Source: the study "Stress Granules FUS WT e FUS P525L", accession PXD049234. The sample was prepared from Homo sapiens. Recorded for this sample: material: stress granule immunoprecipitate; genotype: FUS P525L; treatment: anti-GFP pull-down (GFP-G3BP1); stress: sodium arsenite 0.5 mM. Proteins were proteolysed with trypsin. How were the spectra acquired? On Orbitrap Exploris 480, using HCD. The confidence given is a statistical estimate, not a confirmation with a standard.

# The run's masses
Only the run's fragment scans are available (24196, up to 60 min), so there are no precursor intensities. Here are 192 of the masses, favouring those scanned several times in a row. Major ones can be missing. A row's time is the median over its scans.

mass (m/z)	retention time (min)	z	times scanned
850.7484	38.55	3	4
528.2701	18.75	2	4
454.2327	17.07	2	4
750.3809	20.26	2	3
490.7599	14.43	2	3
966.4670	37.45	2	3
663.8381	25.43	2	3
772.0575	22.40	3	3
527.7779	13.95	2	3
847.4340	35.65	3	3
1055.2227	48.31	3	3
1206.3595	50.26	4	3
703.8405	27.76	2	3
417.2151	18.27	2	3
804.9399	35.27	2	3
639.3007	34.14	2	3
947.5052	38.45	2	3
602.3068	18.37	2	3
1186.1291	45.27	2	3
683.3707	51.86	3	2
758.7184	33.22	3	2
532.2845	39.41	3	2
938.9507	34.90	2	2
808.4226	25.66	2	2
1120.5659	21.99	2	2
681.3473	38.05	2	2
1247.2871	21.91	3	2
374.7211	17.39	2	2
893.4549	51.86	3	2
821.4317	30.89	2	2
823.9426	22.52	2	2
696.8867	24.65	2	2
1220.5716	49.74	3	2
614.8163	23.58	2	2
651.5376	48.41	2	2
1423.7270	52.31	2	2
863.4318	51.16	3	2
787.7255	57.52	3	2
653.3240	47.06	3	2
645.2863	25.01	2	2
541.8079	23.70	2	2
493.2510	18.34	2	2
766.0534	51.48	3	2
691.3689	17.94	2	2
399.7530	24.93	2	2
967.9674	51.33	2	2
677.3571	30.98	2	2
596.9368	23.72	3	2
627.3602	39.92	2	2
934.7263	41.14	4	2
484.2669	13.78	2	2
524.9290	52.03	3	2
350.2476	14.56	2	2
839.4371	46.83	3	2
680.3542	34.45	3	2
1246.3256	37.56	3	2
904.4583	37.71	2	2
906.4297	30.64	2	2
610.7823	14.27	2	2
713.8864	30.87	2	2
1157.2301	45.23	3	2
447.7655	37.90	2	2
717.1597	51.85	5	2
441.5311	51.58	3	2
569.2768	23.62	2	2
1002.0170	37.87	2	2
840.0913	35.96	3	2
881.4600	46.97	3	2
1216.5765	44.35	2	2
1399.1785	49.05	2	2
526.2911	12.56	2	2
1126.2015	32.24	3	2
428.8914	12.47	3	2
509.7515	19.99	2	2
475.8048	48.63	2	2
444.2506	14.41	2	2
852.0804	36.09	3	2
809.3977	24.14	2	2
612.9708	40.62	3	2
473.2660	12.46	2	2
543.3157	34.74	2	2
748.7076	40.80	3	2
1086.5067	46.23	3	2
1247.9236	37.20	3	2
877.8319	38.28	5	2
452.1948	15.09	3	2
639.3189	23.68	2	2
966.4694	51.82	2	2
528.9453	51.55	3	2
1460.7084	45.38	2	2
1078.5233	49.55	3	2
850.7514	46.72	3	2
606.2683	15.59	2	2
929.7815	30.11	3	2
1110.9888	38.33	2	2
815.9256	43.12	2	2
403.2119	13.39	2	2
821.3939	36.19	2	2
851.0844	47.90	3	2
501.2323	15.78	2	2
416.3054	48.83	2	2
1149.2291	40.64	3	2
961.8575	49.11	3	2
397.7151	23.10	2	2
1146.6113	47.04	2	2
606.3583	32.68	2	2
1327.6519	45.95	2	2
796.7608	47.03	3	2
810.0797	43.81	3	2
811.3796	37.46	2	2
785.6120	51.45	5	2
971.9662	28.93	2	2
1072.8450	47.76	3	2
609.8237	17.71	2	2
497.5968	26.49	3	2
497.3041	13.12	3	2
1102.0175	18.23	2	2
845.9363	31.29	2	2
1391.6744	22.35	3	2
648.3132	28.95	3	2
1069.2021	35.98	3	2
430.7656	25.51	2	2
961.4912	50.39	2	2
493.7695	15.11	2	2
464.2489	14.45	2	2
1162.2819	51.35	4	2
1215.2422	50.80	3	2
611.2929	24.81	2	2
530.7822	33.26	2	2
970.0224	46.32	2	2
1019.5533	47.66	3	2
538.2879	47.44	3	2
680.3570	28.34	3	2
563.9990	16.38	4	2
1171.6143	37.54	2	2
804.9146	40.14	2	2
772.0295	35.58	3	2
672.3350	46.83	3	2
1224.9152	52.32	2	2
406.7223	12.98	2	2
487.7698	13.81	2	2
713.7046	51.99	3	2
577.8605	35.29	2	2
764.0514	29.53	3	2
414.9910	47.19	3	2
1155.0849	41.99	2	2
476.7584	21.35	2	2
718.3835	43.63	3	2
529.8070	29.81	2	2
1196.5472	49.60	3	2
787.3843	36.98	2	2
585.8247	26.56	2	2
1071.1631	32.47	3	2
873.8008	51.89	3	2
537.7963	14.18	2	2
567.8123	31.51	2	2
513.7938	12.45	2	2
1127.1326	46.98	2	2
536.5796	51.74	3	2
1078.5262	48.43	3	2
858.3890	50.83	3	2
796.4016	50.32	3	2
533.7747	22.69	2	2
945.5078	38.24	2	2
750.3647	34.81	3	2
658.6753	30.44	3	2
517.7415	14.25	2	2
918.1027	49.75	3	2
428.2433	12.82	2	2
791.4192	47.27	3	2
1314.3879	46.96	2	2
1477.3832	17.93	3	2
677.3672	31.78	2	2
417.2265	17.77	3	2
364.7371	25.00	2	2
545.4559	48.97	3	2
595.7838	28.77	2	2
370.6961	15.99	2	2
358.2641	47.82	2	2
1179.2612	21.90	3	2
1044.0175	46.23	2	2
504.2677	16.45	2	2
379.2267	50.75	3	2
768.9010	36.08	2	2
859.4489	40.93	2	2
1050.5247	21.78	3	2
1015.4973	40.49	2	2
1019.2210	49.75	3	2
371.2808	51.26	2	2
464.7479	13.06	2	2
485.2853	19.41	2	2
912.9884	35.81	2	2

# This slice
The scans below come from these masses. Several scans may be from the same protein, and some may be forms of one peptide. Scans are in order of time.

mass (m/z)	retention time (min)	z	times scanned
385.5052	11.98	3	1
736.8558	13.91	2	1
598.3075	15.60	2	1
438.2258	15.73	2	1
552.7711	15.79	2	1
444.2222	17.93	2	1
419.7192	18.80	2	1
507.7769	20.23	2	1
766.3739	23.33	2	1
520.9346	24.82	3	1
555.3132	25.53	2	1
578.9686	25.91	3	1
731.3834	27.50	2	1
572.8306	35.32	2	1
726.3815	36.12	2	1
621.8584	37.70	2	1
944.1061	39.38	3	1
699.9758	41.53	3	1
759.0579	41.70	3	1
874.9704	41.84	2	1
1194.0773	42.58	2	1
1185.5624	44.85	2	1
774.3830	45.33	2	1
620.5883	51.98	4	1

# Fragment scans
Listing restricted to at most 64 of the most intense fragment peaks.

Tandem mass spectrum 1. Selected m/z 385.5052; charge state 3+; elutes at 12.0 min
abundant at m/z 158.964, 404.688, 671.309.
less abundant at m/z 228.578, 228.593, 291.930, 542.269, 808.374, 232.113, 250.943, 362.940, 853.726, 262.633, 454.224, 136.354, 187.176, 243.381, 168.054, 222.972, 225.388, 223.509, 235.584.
Assignments:
* 262.633 = y4-H2O++
* 404.688 = y6++
* 454.224 = y7++
* 542.269 = y4
* 671.309 = y5
* 808.374 = y6
Top hit: SC[Carbamidomethyl]VHEEHTR (near certain)
Source protein: A-kinase anchor protein 9 (AKAP9, Q99996)

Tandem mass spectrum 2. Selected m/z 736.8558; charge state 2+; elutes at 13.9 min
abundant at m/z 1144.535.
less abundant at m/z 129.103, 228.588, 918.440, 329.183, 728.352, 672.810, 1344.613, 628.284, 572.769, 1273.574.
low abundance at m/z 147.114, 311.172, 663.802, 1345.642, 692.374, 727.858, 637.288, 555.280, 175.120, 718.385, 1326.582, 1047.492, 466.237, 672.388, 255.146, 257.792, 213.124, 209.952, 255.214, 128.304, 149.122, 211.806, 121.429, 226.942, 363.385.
Assignments:
* 129.103 = y1-H2O
* 147.114 = y1
* 311.172 = b3-H2O
* 329.183 = b3
* 555.280 = b5
* 572.769 = y9++
* 628.284 = y10-H2O++
* 637.288 = y10++
* 663.802 = b11++
* 672.810 = y11++
* 727.858 = precursor-H2O++
* 728.352 = precursor-NH3++
* 918.440 = y7
* 1047.492 = y8
* 1144.535 = y9
* 1273.574 = y10
* 1326.582 = b11
* 1344.613 = y11
Top hit: KAEPEPMREEEK (near certain)
Source protein: SURP and G-patch domain-containing protein 2 (SUGP2, Q8IX01)

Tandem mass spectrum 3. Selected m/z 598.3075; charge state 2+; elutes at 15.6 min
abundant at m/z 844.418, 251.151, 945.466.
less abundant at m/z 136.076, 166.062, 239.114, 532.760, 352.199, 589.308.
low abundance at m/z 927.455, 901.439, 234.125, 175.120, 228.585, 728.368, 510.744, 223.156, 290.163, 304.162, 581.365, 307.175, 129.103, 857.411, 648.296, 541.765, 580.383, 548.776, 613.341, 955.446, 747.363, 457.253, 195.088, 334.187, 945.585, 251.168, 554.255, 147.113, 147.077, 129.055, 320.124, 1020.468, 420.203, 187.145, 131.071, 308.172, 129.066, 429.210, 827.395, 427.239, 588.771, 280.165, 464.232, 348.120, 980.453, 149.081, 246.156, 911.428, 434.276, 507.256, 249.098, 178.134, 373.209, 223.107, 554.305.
Assignments:
* 175.120 = y1
* 223.156 = a2
* 239.114 = internal HT
* 251.151 = b2
* 304.162 = y2
* 334.187 = b3-H2O
* 352.199 = b3
* 464.232 = y8-H2O++
* 532.760 = y9-H2O++
* 541.765 = y9++
* 589.308 = precursor-H2O++
* 648.296 = y5
* 747.363 = y6
* 827.395 = y7-NH3
* 844.418 = y7
* 927.455 = y8-H2O
* 945.466 = y8
Top hit: IHTPVSQEER (near certain)
Source protein: A-kinase anchor protein 9 (AKAP9, Q99996)

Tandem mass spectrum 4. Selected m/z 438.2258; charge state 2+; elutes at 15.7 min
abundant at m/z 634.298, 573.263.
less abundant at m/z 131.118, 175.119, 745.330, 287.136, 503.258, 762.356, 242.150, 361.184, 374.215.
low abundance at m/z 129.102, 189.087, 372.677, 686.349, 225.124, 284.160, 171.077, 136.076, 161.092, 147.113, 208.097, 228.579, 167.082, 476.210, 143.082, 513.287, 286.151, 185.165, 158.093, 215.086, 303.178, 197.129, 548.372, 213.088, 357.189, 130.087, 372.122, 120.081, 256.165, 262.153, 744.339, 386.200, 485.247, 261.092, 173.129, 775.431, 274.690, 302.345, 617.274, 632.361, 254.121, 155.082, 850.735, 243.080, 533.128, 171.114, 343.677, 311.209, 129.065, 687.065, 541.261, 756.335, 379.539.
Assignments:
* 158.093 = y1-NH3
* 175.119 = y1
* 225.124 = b2-NH3
* 242.150 = b2
* 243.080 = internal ME-H2O
* 261.092 = internal ME
* 286.151 = y2-NH3
* 303.178 = y2
* 357.189 = y3-NH3
* 372.677 = y6-H2O++
* 374.215 = y3
* 485.247 = y4-H2O
* 503.258 = y4
* 617.274 = y5-NH3
* 634.298 = y5
* 744.339 = y6-H2O
* 745.330 = y6-NH3
* 762.356 = y6
Top hit: LQMEAQR (near certain)
Source protein: A-kinase anchor protein 9 (AKAP9, Q99996)

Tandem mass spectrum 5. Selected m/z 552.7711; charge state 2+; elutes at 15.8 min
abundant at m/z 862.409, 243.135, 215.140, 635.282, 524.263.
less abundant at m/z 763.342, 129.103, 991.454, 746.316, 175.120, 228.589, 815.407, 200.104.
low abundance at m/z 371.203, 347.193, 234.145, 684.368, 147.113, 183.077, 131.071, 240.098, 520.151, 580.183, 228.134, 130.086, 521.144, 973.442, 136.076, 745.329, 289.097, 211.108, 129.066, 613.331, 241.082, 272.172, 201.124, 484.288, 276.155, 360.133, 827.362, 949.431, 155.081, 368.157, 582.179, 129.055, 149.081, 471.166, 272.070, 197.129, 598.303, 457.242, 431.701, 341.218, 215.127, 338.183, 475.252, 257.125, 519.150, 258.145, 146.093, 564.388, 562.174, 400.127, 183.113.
Assignments:
* 129.103 = y1-H2O
* 130.086 = y1-NH3
* 147.113 = y1
* 200.104 = internal QA
* 215.140 = a2
* 228.134 = internal VQ
* 243.135 = b2
* 258.145 = y2-H2O
* 276.155 = y2
* 289.097 = internal QC[Carbamidomethyl]
* 347.193 = y3
* 360.133 = internal C[Carbamidomethyl]QA
* 457.242 = y4-H2O
* 475.252 = y4
* 635.282 = y5
* 745.329 = y6-H2O
* 746.316 = y6-NH3
* 763.342 = y6
* 862.409 = y7
* 973.442 = y8-H2O
* 991.454 = y8
Top hit: LEVQC[Carbamidomethyl]QAEK (near certain)
Source protein: A-kinase anchor protein 9 (AKAP9, Q99996)

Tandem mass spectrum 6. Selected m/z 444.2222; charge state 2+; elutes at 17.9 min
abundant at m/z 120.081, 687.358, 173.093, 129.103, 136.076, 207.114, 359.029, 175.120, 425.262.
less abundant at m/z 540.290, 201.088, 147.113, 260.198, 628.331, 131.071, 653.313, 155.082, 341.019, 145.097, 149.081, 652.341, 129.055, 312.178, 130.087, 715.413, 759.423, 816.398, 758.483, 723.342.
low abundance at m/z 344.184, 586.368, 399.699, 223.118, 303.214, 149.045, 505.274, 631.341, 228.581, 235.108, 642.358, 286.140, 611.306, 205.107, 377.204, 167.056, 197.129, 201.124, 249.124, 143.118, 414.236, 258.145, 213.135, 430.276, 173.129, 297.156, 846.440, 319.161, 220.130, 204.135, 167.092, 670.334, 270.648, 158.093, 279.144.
Assignments:
* 120.081 = imm F
* 158.093 = y1-NH3
* 173.093 = a2
* 175.120 = y1
* 201.088 = b2
* 270.648 = y4++
* 312.178 = y2
* 344.184 = y5++
* 399.699 = y6-H2O++
* 425.262 = y3
* 540.290 = y4
* 670.334 = y5-NH3
* 687.358 = y5
* 816.398 = y6
Top hit: AEFDIHR (near certain)
Source protein: GATOR2 complex protein MIOS (MIOS, Q9NXC5)

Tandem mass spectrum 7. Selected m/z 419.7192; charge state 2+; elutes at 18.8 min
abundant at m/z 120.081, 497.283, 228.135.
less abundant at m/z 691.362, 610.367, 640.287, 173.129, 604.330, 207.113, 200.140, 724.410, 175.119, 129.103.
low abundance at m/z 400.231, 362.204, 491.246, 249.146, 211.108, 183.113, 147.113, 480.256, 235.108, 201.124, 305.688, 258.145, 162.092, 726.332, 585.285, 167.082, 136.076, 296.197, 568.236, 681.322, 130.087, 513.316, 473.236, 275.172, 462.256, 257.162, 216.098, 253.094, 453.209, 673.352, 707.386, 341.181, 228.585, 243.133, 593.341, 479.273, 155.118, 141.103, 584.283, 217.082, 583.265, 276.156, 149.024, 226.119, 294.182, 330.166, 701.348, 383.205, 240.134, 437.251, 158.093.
Assignments:
* 120.081 = imm F
* 129.103 = y1-H2O
* 130.087 = y1-NH3
* 147.113 = y1
* 207.113 = a2
* 235.108 = b2
* 257.162 = y2-H2O
* 258.145 = y2-NH3
* 275.172 = y2
* 330.166 = internal SLE
* 362.204 = y3
* 473.236 = y4-H2O
* 491.246 = y4
* 604.330 = y5
* 673.352 = y6-H2O
* 691.362 = y6
Top hit: FSLESQK (near certain)
Source protein: A-kinase anchor protein 9 (AKAP9, Q99996) (or a close relative)
Further peaks fit a co-eluting peptide: INIPPQR (2+), giving y1 175.119, b2 228.135, y3 400.231, y4 497.283, y5 610.367, y6 724.410

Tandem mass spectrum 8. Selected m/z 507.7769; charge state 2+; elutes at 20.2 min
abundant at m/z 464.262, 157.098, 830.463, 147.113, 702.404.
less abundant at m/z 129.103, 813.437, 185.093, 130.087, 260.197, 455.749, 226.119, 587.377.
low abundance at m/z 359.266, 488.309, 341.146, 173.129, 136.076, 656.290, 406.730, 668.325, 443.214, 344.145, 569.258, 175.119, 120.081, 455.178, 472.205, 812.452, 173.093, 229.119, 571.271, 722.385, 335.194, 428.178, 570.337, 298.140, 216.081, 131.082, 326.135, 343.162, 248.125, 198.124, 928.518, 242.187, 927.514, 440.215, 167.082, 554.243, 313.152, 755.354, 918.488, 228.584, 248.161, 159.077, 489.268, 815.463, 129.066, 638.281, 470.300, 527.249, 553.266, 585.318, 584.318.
Assignments:
* 129.103 = y1-H2O
* 130.087 = y1-NH3
* 147.113 = y1
* 157.098 = a2
* 167.082 = b2-H2O
* 185.093 = b2
* 198.124 = internal PQ-CO
* 226.119 = internal PQ
* 229.119 = internal VE
* 242.187 = y2-H2O
* 260.197 = y2
* 313.152 = b3
* 326.135 = internal DVE-H2O
* 341.146 = internal PQD
* 343.162 = internal QDV
* 344.145 = internal DVE
* 359.266 = y3
* 406.730 = y7-H2O++
* 428.178 = b4
* 440.215 = internal PQDV
* 443.214 = internal DVEV
* 455.749 = y8-NH3++
* 464.262 = y8++
* 470.300 = y4-H2O
* 472.205 = internal QDVE
* 488.309 = y4
* 527.249 = b5
* 569.258 = internal PQDVE
* 587.377 = y5
* 638.281 = b6-H2O
* 656.290 = b6
* 668.325 = internal PQDVEV
* 702.404 = y6
* 755.354 = b7
* 812.452 = y7-H2O
* 813.437 = y7-NH3
* 830.463 = y7
* 927.514 = y8
* 928.518 = y8 isotope
Top hit: SPQDVEVLK (near certain)
Source protein: A-kinase anchor protein 9 (AKAP9, Q99996)

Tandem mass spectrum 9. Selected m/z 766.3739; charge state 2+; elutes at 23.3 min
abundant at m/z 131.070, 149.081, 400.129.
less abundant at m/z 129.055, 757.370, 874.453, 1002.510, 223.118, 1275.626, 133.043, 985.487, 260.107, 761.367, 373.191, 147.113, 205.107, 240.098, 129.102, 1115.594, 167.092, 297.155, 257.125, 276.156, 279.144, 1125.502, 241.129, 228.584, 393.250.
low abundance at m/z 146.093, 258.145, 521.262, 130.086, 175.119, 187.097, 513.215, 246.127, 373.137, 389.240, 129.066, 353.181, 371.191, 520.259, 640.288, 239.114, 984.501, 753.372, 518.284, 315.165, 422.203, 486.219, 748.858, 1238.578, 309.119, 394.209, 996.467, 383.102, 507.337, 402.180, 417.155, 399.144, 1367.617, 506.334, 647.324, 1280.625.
Assignments:
* 129.102 = y1-H2O
* 130.086 = y1-NH3
* 133.043 = imm C(cam)
* 147.113 = y1
* 239.114 = b2-H2O
* 240.098 = b2-NH3
* 257.125 = b2
* 258.145 = y2-H2O
* 276.156 = y2
* 373.137 = internal NEE
* 389.240 = y3
* 399.144 = b3-H2O
* 400.129 = b3-NH3
* 402.180 = internal QC[Carbamidomethyl]I
* 417.155 = b3
* 486.219 = internal LNEE
* 513.215 = b4-NH3
* 518.284 = y4
* 640.288 = b5-H2O
* 647.324 = y5
* 753.372 = b6-H2O
* 757.370 = precursor-H2O++
* 761.367 = y6
* 874.453 = y7
* 984.501 = y8-H2O
* 985.487 = y8-NH3
* 996.467 = b8-H2O
* 1002.510 = y8
* 1115.594 = y9
* 1125.502 = b9-H2O
* 1238.578 = b10-H2O
* 1275.626 = y10
* 1367.617 = b11-H2O
Top hit: QQC[Carbamidomethyl]IQLNEEIEK (near certain)
Source protein: A-kinase anchor protein 9 (AKAP9, Q99996)

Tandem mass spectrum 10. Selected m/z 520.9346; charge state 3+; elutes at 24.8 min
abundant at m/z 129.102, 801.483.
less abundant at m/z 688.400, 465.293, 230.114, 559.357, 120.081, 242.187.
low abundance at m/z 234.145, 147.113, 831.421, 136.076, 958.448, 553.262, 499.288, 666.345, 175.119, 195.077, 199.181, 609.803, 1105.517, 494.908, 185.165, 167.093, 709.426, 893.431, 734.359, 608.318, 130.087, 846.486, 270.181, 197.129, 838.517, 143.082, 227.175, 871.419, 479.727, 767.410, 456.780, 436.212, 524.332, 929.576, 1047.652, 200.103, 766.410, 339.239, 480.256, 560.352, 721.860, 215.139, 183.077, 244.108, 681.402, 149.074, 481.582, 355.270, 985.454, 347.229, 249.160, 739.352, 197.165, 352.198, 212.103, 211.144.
Assignments:
* 120.081 = imm F
* 129.102 = y1-H2O
* 130.087 = y1-NH3
* 147.113 = y1
* 212.103 = b2-H2O
* 230.114 = b2
* 234.145 = y2
* 347.229 = y3
* 436.212 = y7++
* 479.727 = y8++
* 553.262 = y9++
* 609.803 = y10++
* 666.345 = y11++
* 721.860 = y12-NH3++
* 734.359 = y6
* 871.419 = y7
* 958.448 = y8
* 1105.517 = y9
Top hit: TQLLFSHEEELSK (near certain)
Source protein: A-kinase anchor protein 9 (AKAP9, Q99996)
Further peaks fit a co-eluting peptide: IKLEGIITR (2+), giving y1 175.119, b2 242.187, b3 355.270, y5 559.357, y6 688.400, y7 801.483, y8 929.576

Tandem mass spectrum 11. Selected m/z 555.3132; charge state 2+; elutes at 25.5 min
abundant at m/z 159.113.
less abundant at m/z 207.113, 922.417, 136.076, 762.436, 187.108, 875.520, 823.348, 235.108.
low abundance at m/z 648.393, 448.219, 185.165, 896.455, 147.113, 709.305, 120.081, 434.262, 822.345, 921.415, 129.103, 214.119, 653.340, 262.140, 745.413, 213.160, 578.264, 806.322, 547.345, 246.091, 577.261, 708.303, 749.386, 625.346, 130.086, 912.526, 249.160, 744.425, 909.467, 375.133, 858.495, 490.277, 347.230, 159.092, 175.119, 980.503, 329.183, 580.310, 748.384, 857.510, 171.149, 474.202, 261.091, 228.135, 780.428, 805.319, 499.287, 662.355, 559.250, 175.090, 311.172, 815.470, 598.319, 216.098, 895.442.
Assignments:
* 129.103 = y1-H2O
* 130.086 = y1-NH3
* 136.076 = imm Y
* 147.113 = y1
* 207.113 = a2
* 235.108 = b2
* 311.172 = internal INT-H2O
* 329.183 = internal INT
* 347.230 = y3
* 434.262 = y4
* 547.345 = y5
* 648.393 = y6
* 744.425 = y7-H2O
* 745.413 = y7-NH3
* 762.436 = y7
* 857.510 = y8-H2O
* 858.495 = y8-NH3
* 875.520 = y8
Top hit: AYINTISSLK (near certain)
Source protein: A-kinase anchor protein 9 (AKAP9, Q99996)
Further peaks fit a co-eluting peptide: SVVNMEWDK (2+), giving b2 187.108, y2 262.140, y3 448.219, y4 577.261, y5 708.303, y6 822.345, y7 921.415

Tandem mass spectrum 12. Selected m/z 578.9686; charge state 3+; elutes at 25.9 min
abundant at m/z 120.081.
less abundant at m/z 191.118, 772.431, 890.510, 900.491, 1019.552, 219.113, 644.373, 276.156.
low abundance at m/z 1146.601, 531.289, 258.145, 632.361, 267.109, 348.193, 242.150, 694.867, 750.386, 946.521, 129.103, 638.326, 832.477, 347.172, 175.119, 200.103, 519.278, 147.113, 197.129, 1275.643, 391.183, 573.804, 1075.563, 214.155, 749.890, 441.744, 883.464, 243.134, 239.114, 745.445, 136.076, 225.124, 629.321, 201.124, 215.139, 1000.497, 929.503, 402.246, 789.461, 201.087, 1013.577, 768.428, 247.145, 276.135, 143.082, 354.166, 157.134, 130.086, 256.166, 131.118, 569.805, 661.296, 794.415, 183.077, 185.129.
Assignments:
* 120.081 = imm F
* 129.103 = y1-H2O
* 130.086 = y1-NH3
* 147.113 = y1
* 183.077 = internal EA-H2O
* 191.118 = a2
* 200.103 = internal AQ
* 201.087 = internal EA
* 201.124 = internal SI
* 214.155 = internal QL-CO
* 215.139 = internal LE-CO
* 219.113 = b2
* 225.124 = internal LE-H2O
* 242.150 = internal QL
* 243.134 = internal LE
* 258.145 = y2-H2O
* 276.156 = y2
* 347.172 = b3
* 391.183 = y3
* 519.278 = y4
* 573.804 = y10++
* 629.321 = y11-H2O++
* 632.361 = y5
* 638.326 = y11++
* 694.867 = y12++
* 745.445 = y6
* 749.890 = y13-H2O++
* 750.386 = y13-NH3++
* 794.415 = y14++
* 832.477 = y7
* 929.503 = y8-NH3
* 946.521 = y8
* 1075.563 = y9
* 1146.601 = y10
* 1275.643 = y11
Top hit: FAQLEAENSILKDEK (near certain)
Source protein: A-kinase anchor protein 9 (AKAP9, Q99996)

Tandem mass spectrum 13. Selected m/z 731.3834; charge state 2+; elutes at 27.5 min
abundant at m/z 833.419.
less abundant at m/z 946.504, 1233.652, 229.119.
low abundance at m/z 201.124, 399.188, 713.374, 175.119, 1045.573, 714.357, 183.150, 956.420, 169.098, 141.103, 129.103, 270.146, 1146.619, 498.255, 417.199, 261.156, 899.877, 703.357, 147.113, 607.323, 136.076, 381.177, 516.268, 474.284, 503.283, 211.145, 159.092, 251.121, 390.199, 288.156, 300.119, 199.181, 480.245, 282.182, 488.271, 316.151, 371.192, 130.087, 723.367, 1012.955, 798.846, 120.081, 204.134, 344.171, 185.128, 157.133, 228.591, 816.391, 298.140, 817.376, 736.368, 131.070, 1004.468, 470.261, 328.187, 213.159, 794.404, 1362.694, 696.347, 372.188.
Assignments:
* 175.119 = y1
* 183.150 = internal IP-CO
* 201.124 = a2
* 211.145 = internal IP
* 213.159 = internal VI
* 229.119 = b2
* 288.156 = a3
* 298.140 = b3-H2O
* 316.151 = b3
* 399.188 = b4-H2O
* 417.199 = b4
* 488.271 = a5
* 498.255 = b5-H2O
* 516.268 = b5
* 607.323 = y5
* 736.368 = y6
* 816.391 = y7-NH3
* 833.419 = y7
* 946.504 = y8
* 1045.573 = y9
* 1146.619 = y10
* 1233.652 = y11
* 1362.694 = y12
Top hit: VESTVIPESTIMR (near certain)
Source protein: A-kinase anchor protein 9 (AKAP9, Q99996)

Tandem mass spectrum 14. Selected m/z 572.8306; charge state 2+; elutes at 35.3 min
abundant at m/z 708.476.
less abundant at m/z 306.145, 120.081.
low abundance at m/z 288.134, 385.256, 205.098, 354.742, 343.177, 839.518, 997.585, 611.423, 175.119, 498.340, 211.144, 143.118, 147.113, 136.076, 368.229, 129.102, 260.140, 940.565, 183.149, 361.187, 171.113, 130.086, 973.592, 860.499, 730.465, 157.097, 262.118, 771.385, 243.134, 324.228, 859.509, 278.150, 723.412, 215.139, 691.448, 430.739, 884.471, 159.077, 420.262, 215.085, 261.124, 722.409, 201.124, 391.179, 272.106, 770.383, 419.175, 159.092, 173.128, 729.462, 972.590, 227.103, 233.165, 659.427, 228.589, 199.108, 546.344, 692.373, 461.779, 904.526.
Assignments:
* 120.081 = imm F
* 159.077 = internal GT
* 175.119 = y1
* 183.149 = internal PL-CO
* 205.098 = b2
* 211.144 = internal PL
* 278.150 = a3
* 288.134 = b3-H2O
* 306.145 = b3
* 324.228 = internal PLL
* 354.742 = y6++
* 368.229 = y3-NH3
* 385.256 = y3
* 419.175 = b4-H2O
* 420.262 = y7++
* 461.779 = y8-H2O++
* 498.340 = y4
* 611.423 = y5
* 691.448 = y6-NH3
* 708.476 = y6
* 839.518 = y7
* 940.565 = y8
* 997.585 = y9
Top hit: FGTMPLLPIR (near certain)
Source protein: Arf-GAP with Rho-GAP domain, ANK repeat and PH domain-containing protein 3 (ARAP3, Q8WWN8)

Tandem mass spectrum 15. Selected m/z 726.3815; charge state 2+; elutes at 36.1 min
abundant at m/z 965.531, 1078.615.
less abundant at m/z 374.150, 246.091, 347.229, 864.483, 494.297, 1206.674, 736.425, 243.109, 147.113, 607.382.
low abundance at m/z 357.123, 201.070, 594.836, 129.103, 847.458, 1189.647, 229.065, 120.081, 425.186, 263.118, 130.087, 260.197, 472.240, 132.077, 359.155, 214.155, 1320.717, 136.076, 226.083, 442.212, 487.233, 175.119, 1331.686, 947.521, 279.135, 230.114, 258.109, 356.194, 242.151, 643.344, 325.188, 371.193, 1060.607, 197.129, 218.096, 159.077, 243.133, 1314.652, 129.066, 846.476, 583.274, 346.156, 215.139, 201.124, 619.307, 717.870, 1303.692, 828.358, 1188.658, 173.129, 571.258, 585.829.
Assignments:
* 120.081 = imm F
* 129.103 = y1-H2O
* 130.087 = y1-NH3
* 147.113 = y1
* 173.129 = internal SL-CO
* 197.129 = internal LT-H2O
* 201.124 = internal SL
* 214.155 = internal QL-CO
* 215.139 = internal LT
* 218.096 = a2
* 229.065 = b2-NH3
* 230.114 = internal TQ
* 242.151 = internal QL
* 243.109 = internal NQ
* 243.133 = internal EL
* 246.091 = b2
* 258.109 = internal QE
* 260.197 = y2
* 346.156 = a3
* 347.229 = y3
* 356.194 = internal NQL
* 357.123 = b3-NH3
* 359.155 = internal TQE
* 371.193 = internal QEL
* 374.150 = b3
* 472.240 = internal LTQE
* 487.233 = b4
* 494.297 = y4
* 571.258 = b5-NH3
* 594.836 = y10-H2O++
* 607.382 = y5
* 717.870 = precursor-NH3++
* 736.425 = y6
* 828.358 = b7-NH3
* 846.476 = y7-H2O
* 847.458 = y7-NH3
* 864.483 = y7
* 947.521 = y8-H2O
* 965.531 = y8
* 1060.607 = y9-H2O
* 1078.615 = y9
* 1188.658 = y10-H2O
* 1189.647 = y10-NH3
* 1206.674 = y10
* 1303.692 = y11-NH3
* 1320.717 = y11
Top hit: MNQLTQELFSLK (near certain)
Source protein: A-kinase anchor protein 9 (AKAP9, Q99996)

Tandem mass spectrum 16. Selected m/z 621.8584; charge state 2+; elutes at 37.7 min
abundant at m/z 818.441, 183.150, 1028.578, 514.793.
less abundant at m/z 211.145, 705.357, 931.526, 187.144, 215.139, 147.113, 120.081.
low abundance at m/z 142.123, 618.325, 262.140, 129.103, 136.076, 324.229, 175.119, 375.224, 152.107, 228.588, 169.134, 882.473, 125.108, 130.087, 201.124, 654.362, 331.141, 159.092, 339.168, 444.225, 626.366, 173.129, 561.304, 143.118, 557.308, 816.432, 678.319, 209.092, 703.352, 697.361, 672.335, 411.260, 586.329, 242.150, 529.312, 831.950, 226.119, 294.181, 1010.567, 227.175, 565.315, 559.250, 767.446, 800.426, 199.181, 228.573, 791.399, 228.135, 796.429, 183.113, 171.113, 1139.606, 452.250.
Assignments:
* 129.103 = y1-H2O
* 130.087 = y1-NH3
* 147.113 = y1
* 159.092 = imm W
* 173.129 = internal LS-CO
* 183.113 = internal LS-H2O
* 183.150 = internal PL-CO
* 187.144 = a2
* 199.181 = internal LL-CO
* 201.124 = internal LS
* 211.145 = internal PL
* 215.139 = b2
* 227.175 = internal LL
* 262.140 = y2
* 294.181 = b3-H2O
* 324.229 = internal PLL
* 331.141 = internal SGW
* 375.224 = y3
* 411.260 = internal PLLS
* 444.225 = internal LSGW
* 514.793 = y9++
* 561.304 = y4
* 565.315 = y10++
* 618.325 = y5
* 654.362 = internal PLLSGW
* 705.357 = y6
* 800.426 = y7-H2O
* 818.441 = y7
* 931.526 = y8
* 1010.567 = y9-H2O
* 1028.578 = y9
Top hit: LTPLLSGWLDK (near certain)
Source protein: Arf-GAP with Rho-GAP domain, ANK repeat and PH domain-containing protein 3 (ARAP3, Q8WWN8)

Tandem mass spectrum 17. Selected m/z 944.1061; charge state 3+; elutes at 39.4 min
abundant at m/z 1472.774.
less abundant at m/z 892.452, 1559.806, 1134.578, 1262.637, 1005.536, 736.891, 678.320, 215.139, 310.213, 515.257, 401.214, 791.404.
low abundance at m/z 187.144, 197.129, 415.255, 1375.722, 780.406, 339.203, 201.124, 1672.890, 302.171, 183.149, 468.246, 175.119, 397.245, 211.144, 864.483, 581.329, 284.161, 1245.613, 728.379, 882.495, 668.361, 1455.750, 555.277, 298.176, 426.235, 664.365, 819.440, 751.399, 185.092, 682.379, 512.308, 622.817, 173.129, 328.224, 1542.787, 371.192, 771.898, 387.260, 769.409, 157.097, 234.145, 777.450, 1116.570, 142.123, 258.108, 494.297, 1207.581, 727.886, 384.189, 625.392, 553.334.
Assignments:
* 234.145 = y2
* 401.214 = y7-H2O++
* 819.440 = y7
* 1207.581 = b11
Top hit: GSEYLLEQSSLAC[Carbamidomethyl]NAEC[Carbamidomethyl]VMLQNVSK (toss-up)
Source protein: Multiple PDZ domain protein (MPDZ, O75970), if the peptide is right
Further peaks fit a co-eluting peptide: ITISPLQELTLYNPER (2+), giving y1 175.119, b2 215.139, b3 328.224, b4 415.255, b5 512.308, y4 515.257, b6 625.392, y5 678.320, y6 791.404, b8 882.495, y7 892.452, y8 1005.536, y9 1134.578, y10 1262.637, y11 1375.722, y12 1472.774, y13 1559.806, y14 1672.890

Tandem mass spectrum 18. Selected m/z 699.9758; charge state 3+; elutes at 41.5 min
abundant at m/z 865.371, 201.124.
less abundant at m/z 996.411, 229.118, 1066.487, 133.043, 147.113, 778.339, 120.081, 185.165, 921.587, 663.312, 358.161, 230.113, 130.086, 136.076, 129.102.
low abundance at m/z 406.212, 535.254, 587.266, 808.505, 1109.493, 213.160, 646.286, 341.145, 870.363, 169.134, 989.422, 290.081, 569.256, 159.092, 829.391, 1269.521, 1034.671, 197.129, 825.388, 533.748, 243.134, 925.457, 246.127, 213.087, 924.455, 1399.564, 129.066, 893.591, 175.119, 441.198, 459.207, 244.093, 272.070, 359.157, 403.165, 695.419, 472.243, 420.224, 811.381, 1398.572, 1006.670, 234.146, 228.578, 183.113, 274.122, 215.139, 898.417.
Assignments:
* 129.102 = y1-H2O
* 130.086 = y1-NH3
* 133.043 = imm C(cam)
* 147.113 = y1
* 201.124 = a2
* 215.139 = internal LE-CO
* 229.118 = b2
* 230.113 = internal TQ
* 243.134 = internal LE
* 244.093 = internal DQ
* 246.127 = internal C[Carbamidomethyl]L-CO
* 272.070 = internal EC[Carbamidomethyl]-H2O
* 274.122 = internal C[Carbamidomethyl]L
* 290.081 = internal EC[Carbamidomethyl]
* 341.145 = internal ETQ-H2O
* 358.161 = b3
* 359.157 = internal ETQ
* 403.165 = internal IEC[Carbamidomethyl]
* 406.212 = y3
* 441.198 = b4-H2O
* 459.207 = b4
* 472.243 = internal LETQ
* 535.254 = y4
* 569.256 = b5-H2O
* 587.266 = b5
* 646.286 = y5-NH3
* 663.312 = y5
* 778.339 = y6
* 811.381 = b7-H2O
* 829.391 = b7
* 865.371 = y7
* 989.422 = b8
* 996.411 = y8
* 1109.493 = y9
* 1269.521 = y10
* 1398.572 = y11
* 1399.564 = y11 isotope
Top hit: DLETQIEC[Carbamidomethyl]LMSDQEC[Carbamidomethyl]VK (near certain)
Source protein: A-kinase anchor protein 9 (AKAP9, Q99996)

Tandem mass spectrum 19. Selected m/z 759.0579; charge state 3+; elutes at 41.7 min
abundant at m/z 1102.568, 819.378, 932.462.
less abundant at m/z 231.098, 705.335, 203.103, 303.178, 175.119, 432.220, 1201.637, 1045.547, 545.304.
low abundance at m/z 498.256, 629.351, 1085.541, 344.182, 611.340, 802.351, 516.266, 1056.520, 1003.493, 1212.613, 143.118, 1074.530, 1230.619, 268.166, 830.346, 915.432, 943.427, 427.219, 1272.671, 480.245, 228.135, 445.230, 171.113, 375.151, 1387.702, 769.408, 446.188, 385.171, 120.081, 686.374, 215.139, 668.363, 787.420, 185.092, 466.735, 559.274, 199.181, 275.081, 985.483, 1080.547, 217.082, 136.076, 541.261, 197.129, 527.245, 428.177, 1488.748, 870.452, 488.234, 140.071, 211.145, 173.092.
Assignments:
* 143.118 = internal LG-CO
* 171.113 = internal LG
* 173.092 = internal TA
* 175.119 = y1
* 197.129 = internal LT-H2O
* 203.103 = a2
* 215.139 = internal LT
* 217.082 = internal TD
* 228.135 = internal LN
* 231.098 = b2
* 275.081 = internal NC[Carbamidomethyl]
* 303.178 = y2
* 344.182 = b3
* 375.151 = internal GTTD
* 427.219 = b4-H2O
* 432.220 = y3
* 445.230 = b4
* 466.735 = y7++
* 498.256 = b5-H2O
* 516.266 = b5
* 545.304 = y4
* 611.340 = b6-H2O
* 629.351 = b6
* 668.363 = b7-H2O
* 686.374 = b7
* 705.335 = y5
* 769.408 = b8-H2O
* 787.420 = b8
* 802.351 = y6-NH3
* 819.378 = y6
* 870.452 = b9-H2O
* 915.432 = y7-NH3
* 932.462 = y7
* 985.483 = b10-H2O
* 1003.493 = b10
* 1045.547 = y8
* 1056.520 = b11-H2O
* 1074.530 = b11
* 1085.541 = y9-NH3
* 1102.568 = y9
* 1201.637 = y10
* 1212.613 = b13-H2O
* 1230.619 = b13
* 1272.671 = y11
* 1387.702 = y12
* 1488.748 = y13
Top hit: TELTALGTTDAVGLLNC[Carbamidomethyl]LEQR (near certain)
Source protein: A-kinase anchor protein 9 (AKAP9, Q99996)

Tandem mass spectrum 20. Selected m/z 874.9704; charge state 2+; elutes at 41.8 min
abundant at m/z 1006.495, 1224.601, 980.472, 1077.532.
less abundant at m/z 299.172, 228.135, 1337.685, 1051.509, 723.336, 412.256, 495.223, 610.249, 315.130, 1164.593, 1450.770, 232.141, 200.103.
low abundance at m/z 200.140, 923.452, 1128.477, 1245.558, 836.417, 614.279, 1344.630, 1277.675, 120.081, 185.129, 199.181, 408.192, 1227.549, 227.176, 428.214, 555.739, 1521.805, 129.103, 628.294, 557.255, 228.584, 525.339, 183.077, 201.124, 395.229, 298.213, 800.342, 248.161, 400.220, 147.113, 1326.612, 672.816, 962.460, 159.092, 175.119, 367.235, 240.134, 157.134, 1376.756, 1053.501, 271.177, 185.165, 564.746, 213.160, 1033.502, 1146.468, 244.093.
Assignments:
* 120.081 = imm F
* 157.134 = internal LA-CO
* 175.119 = y1
* 185.129 = internal LA
* 199.181 = internal LL-CO
* 200.140 = a2
* 227.176 = internal LL
* 228.135 = b2
* 232.141 = y2
* 271.177 = a3
* 298.213 = internal LAL
* 299.172 = b3
* 395.229 = b4-NH3
* 412.256 = b4
* 525.339 = b5
* 723.336 = y6
* 1006.495 = y9
* 1077.532 = y10
* 1224.601 = y11
* 1337.685 = y12
* 1450.770 = y13
* 1521.805 = y14
Top hit: NLALLFAPSVFQTDGR (near certain)
Source protein: Arf-GAP with Rho-GAP domain, ANK repeat and PH domain-containing protein 3 (ARAP3, Q8WWN8)
Further peaks fit a co-eluting peptide: AQDIEAGDGTTSVVIIAGSLLDSC[Carbamidomethyl]TK (3+), giving y1 147.113, b2 200.103, y2 248.161, b3 315.130, y3 408.192, b4 428.214, y4 495.223, b5 557.255, y5 610.249, b6 628.294, b8 800.342, y7 836.417, y8 923.452, y9 980.472, y10 1051.509, y11 1164.593, b13 1245.558, y12 1277.675, b14 1344.630

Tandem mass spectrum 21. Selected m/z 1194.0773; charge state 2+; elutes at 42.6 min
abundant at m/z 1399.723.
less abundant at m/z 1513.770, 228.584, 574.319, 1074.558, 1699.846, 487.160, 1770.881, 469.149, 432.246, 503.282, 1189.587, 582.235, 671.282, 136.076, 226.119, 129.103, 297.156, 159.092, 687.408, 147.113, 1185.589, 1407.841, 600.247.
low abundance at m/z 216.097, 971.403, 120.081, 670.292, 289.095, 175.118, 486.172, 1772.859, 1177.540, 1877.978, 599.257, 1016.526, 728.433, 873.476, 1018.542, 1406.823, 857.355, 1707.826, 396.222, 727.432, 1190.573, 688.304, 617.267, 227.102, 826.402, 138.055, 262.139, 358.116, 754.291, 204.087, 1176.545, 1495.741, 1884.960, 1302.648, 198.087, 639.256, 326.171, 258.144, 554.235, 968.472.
Assignments:
* 129.103 = y1-H2O
* 147.113 = y1
* 159.092 = imm W
* 198.087 = internal NT-H2O
* 216.097 = internal NT
* 262.139 = y2
* 289.095 = b2
* 326.171 = internal PLD
* 432.246 = y4
* 486.172 = b4-H2O
* 487.160 = b4-NH3
* 503.282 = y5
* 574.319 = y6
* 599.257 = b5-H2O
* 600.247 = b5-NH3
* 617.267 = b5
* 670.292 = b6-H2O
* 671.282 = b6-NH3
* 687.408 = y7
* 688.304 = b6
* 857.355 = b7-NH3
* 873.476 = y8
* 971.403 = b8-NH3
* 1074.558 = y10
* 1189.587 = y11
* 1399.723 = y13
* 1495.741 = y14-H2O
* 1513.770 = y14
* 1699.846 = y15
* 1770.881 = y16
Top hit: QC[Carbamidomethyl]NTLAWNPLDSNWLAAGLDK (near certain)
Source protein: GATOR2 complex protein MIOS (MIOS, Q9NXC5)

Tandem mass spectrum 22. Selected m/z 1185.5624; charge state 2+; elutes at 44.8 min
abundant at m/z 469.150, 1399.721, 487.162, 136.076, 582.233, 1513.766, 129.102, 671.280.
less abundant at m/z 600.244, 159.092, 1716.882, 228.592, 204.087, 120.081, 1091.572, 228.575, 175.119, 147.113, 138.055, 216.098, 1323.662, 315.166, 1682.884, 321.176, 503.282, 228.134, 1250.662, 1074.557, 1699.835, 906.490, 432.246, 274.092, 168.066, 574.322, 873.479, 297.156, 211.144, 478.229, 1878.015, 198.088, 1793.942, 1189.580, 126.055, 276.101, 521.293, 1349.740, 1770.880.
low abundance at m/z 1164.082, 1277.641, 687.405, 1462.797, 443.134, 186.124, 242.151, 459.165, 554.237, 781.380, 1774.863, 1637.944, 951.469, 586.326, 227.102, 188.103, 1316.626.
Compared with scan 21, the neutral mass is about 17.03 Da lighter. The peaks in common include scan 21's y7, y8, y10, y11, y13, y14, y15 and y16. Moved by the same mass: that scan's b5 to 600.244, b6 to 671.280.
Assignments:
* 129.102 = y1-H2O
* 147.113 = y1
* 159.092 = imm W
* 188.103 = internal NT-CO
* 198.088 = internal NT-H2O
* 211.144 = internal PL
* 216.098 = internal NT
* 242.151 = internal AGL
* 432.246 = y4
* 459.165 = a4
* 469.150 = b4-H2O
* 487.162 = b4
* 503.282 = y5
* 574.322 = y6
* 582.233 = b5-H2O
* 600.244 = b5
* 671.280 = b6
* 687.405 = y7
* 873.479 = y8
* 1074.557 = y10
* 1189.580 = y11
* 1399.721 = y13
* 1513.766 = y14
* 1699.835 = y15
* 1770.880 = y16
Top hit: [Gln->pyro-Glu]-QC[Carbamidomethyl]NTLAWNPLDSNWLAAGLDK (near certain)
Source protein: GATOR2 complex protein MIOS (MIOS, Q9NXC5)

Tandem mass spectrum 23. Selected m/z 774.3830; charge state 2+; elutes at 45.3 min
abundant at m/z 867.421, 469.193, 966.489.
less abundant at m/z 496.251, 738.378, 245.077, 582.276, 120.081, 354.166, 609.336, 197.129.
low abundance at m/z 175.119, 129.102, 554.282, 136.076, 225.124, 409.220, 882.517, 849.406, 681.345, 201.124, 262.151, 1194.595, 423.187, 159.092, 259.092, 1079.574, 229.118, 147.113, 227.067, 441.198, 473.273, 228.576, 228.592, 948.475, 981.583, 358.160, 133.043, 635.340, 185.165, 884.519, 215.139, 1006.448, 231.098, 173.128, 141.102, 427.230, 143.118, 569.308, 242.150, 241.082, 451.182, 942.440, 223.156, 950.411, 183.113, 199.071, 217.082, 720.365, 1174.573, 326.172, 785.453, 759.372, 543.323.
Assignments:
* 120.081 = imm F
* 173.128 = internal LS-CO
* 175.119 = y1
* 183.113 = internal LS-H2O
* 197.129 = a2
* 201.124 = internal LS
* 217.082 = internal ED-CO
* 225.124 = b2
* 227.067 = internal ED-H2O
* 229.118 = internal DL
* 231.098 = internal EE-CO
* 241.082 = internal EE-H2O
* 245.077 = internal ED
* 259.092 = internal EE
* 262.151 = y2
* 326.172 = a3
* 354.166 = b3
* 358.160 = internal LED
* 409.220 = y3
* 441.198 = a4
* 451.182 = b4-H2O
* 469.193 = b4
* 496.251 = y4
* 554.282 = a5
* 582.276 = b5
* 609.336 = y5
* 681.345 = b6
* 720.365 = y6-H2O
* 738.378 = y6
* 849.406 = y7-H2O
* 867.421 = y7
* 948.475 = y8-H2O
* 966.489 = y8
* 1079.574 = y9
* 1194.595 = y10
Top hit: [Gln->pyro-Glu]-QLEDLVEELSFSR (near certain)
Source protein: A-kinase anchor protein 9 (AKAP9, Q99996)

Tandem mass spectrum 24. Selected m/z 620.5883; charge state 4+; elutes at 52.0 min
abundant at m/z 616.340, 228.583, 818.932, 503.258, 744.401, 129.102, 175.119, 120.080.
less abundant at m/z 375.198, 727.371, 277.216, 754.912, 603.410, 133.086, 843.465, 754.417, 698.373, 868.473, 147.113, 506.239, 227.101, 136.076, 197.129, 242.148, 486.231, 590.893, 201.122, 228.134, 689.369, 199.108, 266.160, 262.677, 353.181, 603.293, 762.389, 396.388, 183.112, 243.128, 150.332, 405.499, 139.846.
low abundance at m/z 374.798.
Assignments:
* 120.080 = imm F
* 175.119 = y1
* 183.112 = internal LS-H2O
* 199.108 = internal PE-CO
* 201.122 = internal LS
* 227.101 = internal PE
* 228.134 = internal VQ
* 242.148 = internal QL
* 243.128 = y4-H2O++
* 266.160 = b2
* 375.198 = y3
* 486.231 = y4-NH3
* 503.258 = y4
* 616.340 = y5
* 727.371 = y6-NH3
* 744.401 = y6
* 754.417 = b14++
* 754.912 = b14++ isotope
* 818.932 = b15++
* 843.465 = y7
* 868.473 = b16++
Top hit: KHFGAVEAKPELSLEVQLQAER (very likely)
Source protein: A-kinase anchor protein 9 (AKAP9, Q99996)

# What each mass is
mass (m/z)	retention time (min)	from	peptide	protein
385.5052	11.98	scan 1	SC[Carbamidomethyl]VHEEHTR	AKAP9
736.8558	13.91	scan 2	KAEPEPMREEEK	SUGP2
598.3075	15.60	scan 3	IHTPVSQEER	AKAP9
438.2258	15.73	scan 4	LQMEAQR	AKAP9
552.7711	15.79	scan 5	LEVQC[Carbamidomethyl]QAEK	AKAP9
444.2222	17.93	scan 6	AEFDIHR	MIOS
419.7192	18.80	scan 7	FSLESQK	AKAP9 (or a close relative)
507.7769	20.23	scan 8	SPQDVEVLK	AKAP9
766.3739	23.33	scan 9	QQC[Carbamidomethyl]IQLNEEIEK	AKAP9
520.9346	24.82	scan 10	TQLLFSHEEELSK	AKAP9
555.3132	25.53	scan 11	AYINTISSLK	AKAP9
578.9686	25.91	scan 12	FAQLEAENSILKDEK	AKAP9
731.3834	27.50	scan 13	VESTVIPESTIMR	AKAP9
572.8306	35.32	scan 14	FGTMPLLPIR	ARAP3
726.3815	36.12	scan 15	MNQLTQELFSLK	AKAP9
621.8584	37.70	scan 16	LTPLLSGWLDK	ARAP3
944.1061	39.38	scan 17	GSEYLLEQSSLAC[Carbamidomethyl]NAEC[Carbamidomethyl]VMLQNVSK (uncertain)	MPDZ, if the peptide is right
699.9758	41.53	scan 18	DLETQIEC[Carbamidomethyl]LMSDQEC[Carbamidomethyl]VK	AKAP9
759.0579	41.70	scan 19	TELTALGTTDAVGLLNC[Carbamidomethyl]LEQR	AKAP9
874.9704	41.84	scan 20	NLALLFAPSVFQTDGR	ARAP3
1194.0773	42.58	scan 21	QC[Carbamidomethyl]NTLAWNPLDSNWLAAGLDK	MIOS
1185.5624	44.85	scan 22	[Gln->pyro-Glu]-QC[Carbamidomethyl]NTLAWNPLDSNWLAAGLDK	MIOS
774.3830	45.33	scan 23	[Gln->pyro-Glu]-QLEDLVEELSFSR	AKAP9
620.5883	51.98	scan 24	KHFGAVEAKPELSLEVQLQAER	AKAP9

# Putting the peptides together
- Scans 1, 3, 4, 5, 7, 8, 9, 10, 11, 12, 13, 15, 18, 19, 23 and 24: 16 peptides of A-kinase anchor protein 9 (AKAP9, Q99996). These scans cover residues 73-85, 529-541, 627-639, 770-784, 793-802, 834-845, 1111-1117, 1781-1789, 2006-2014, 2174-2195, 2326-2342, 2423-2434, 2665-2673, 2986-2995, 3047-3067 and 3247-3253 of its 3907 residues. 1 of the peptides could also come from a close relative.
- Scans 6, 21 and 22: 2 peptides of GATOR2 complex protein MIOS (MIOS, Q9NXC5). These scans cover residues 115-135 and 714-720 of its 875 residues.
- Scans 14, 16 and 20: 3 peptides of Arf-GAP with Rho-GAP domain, ANK repeat and PH domain-containing protein 3 (ARAP3, Q8WWN8). These scans cover residues 286-296, 1054-1069 and 1346-1355 of its 1544 residues.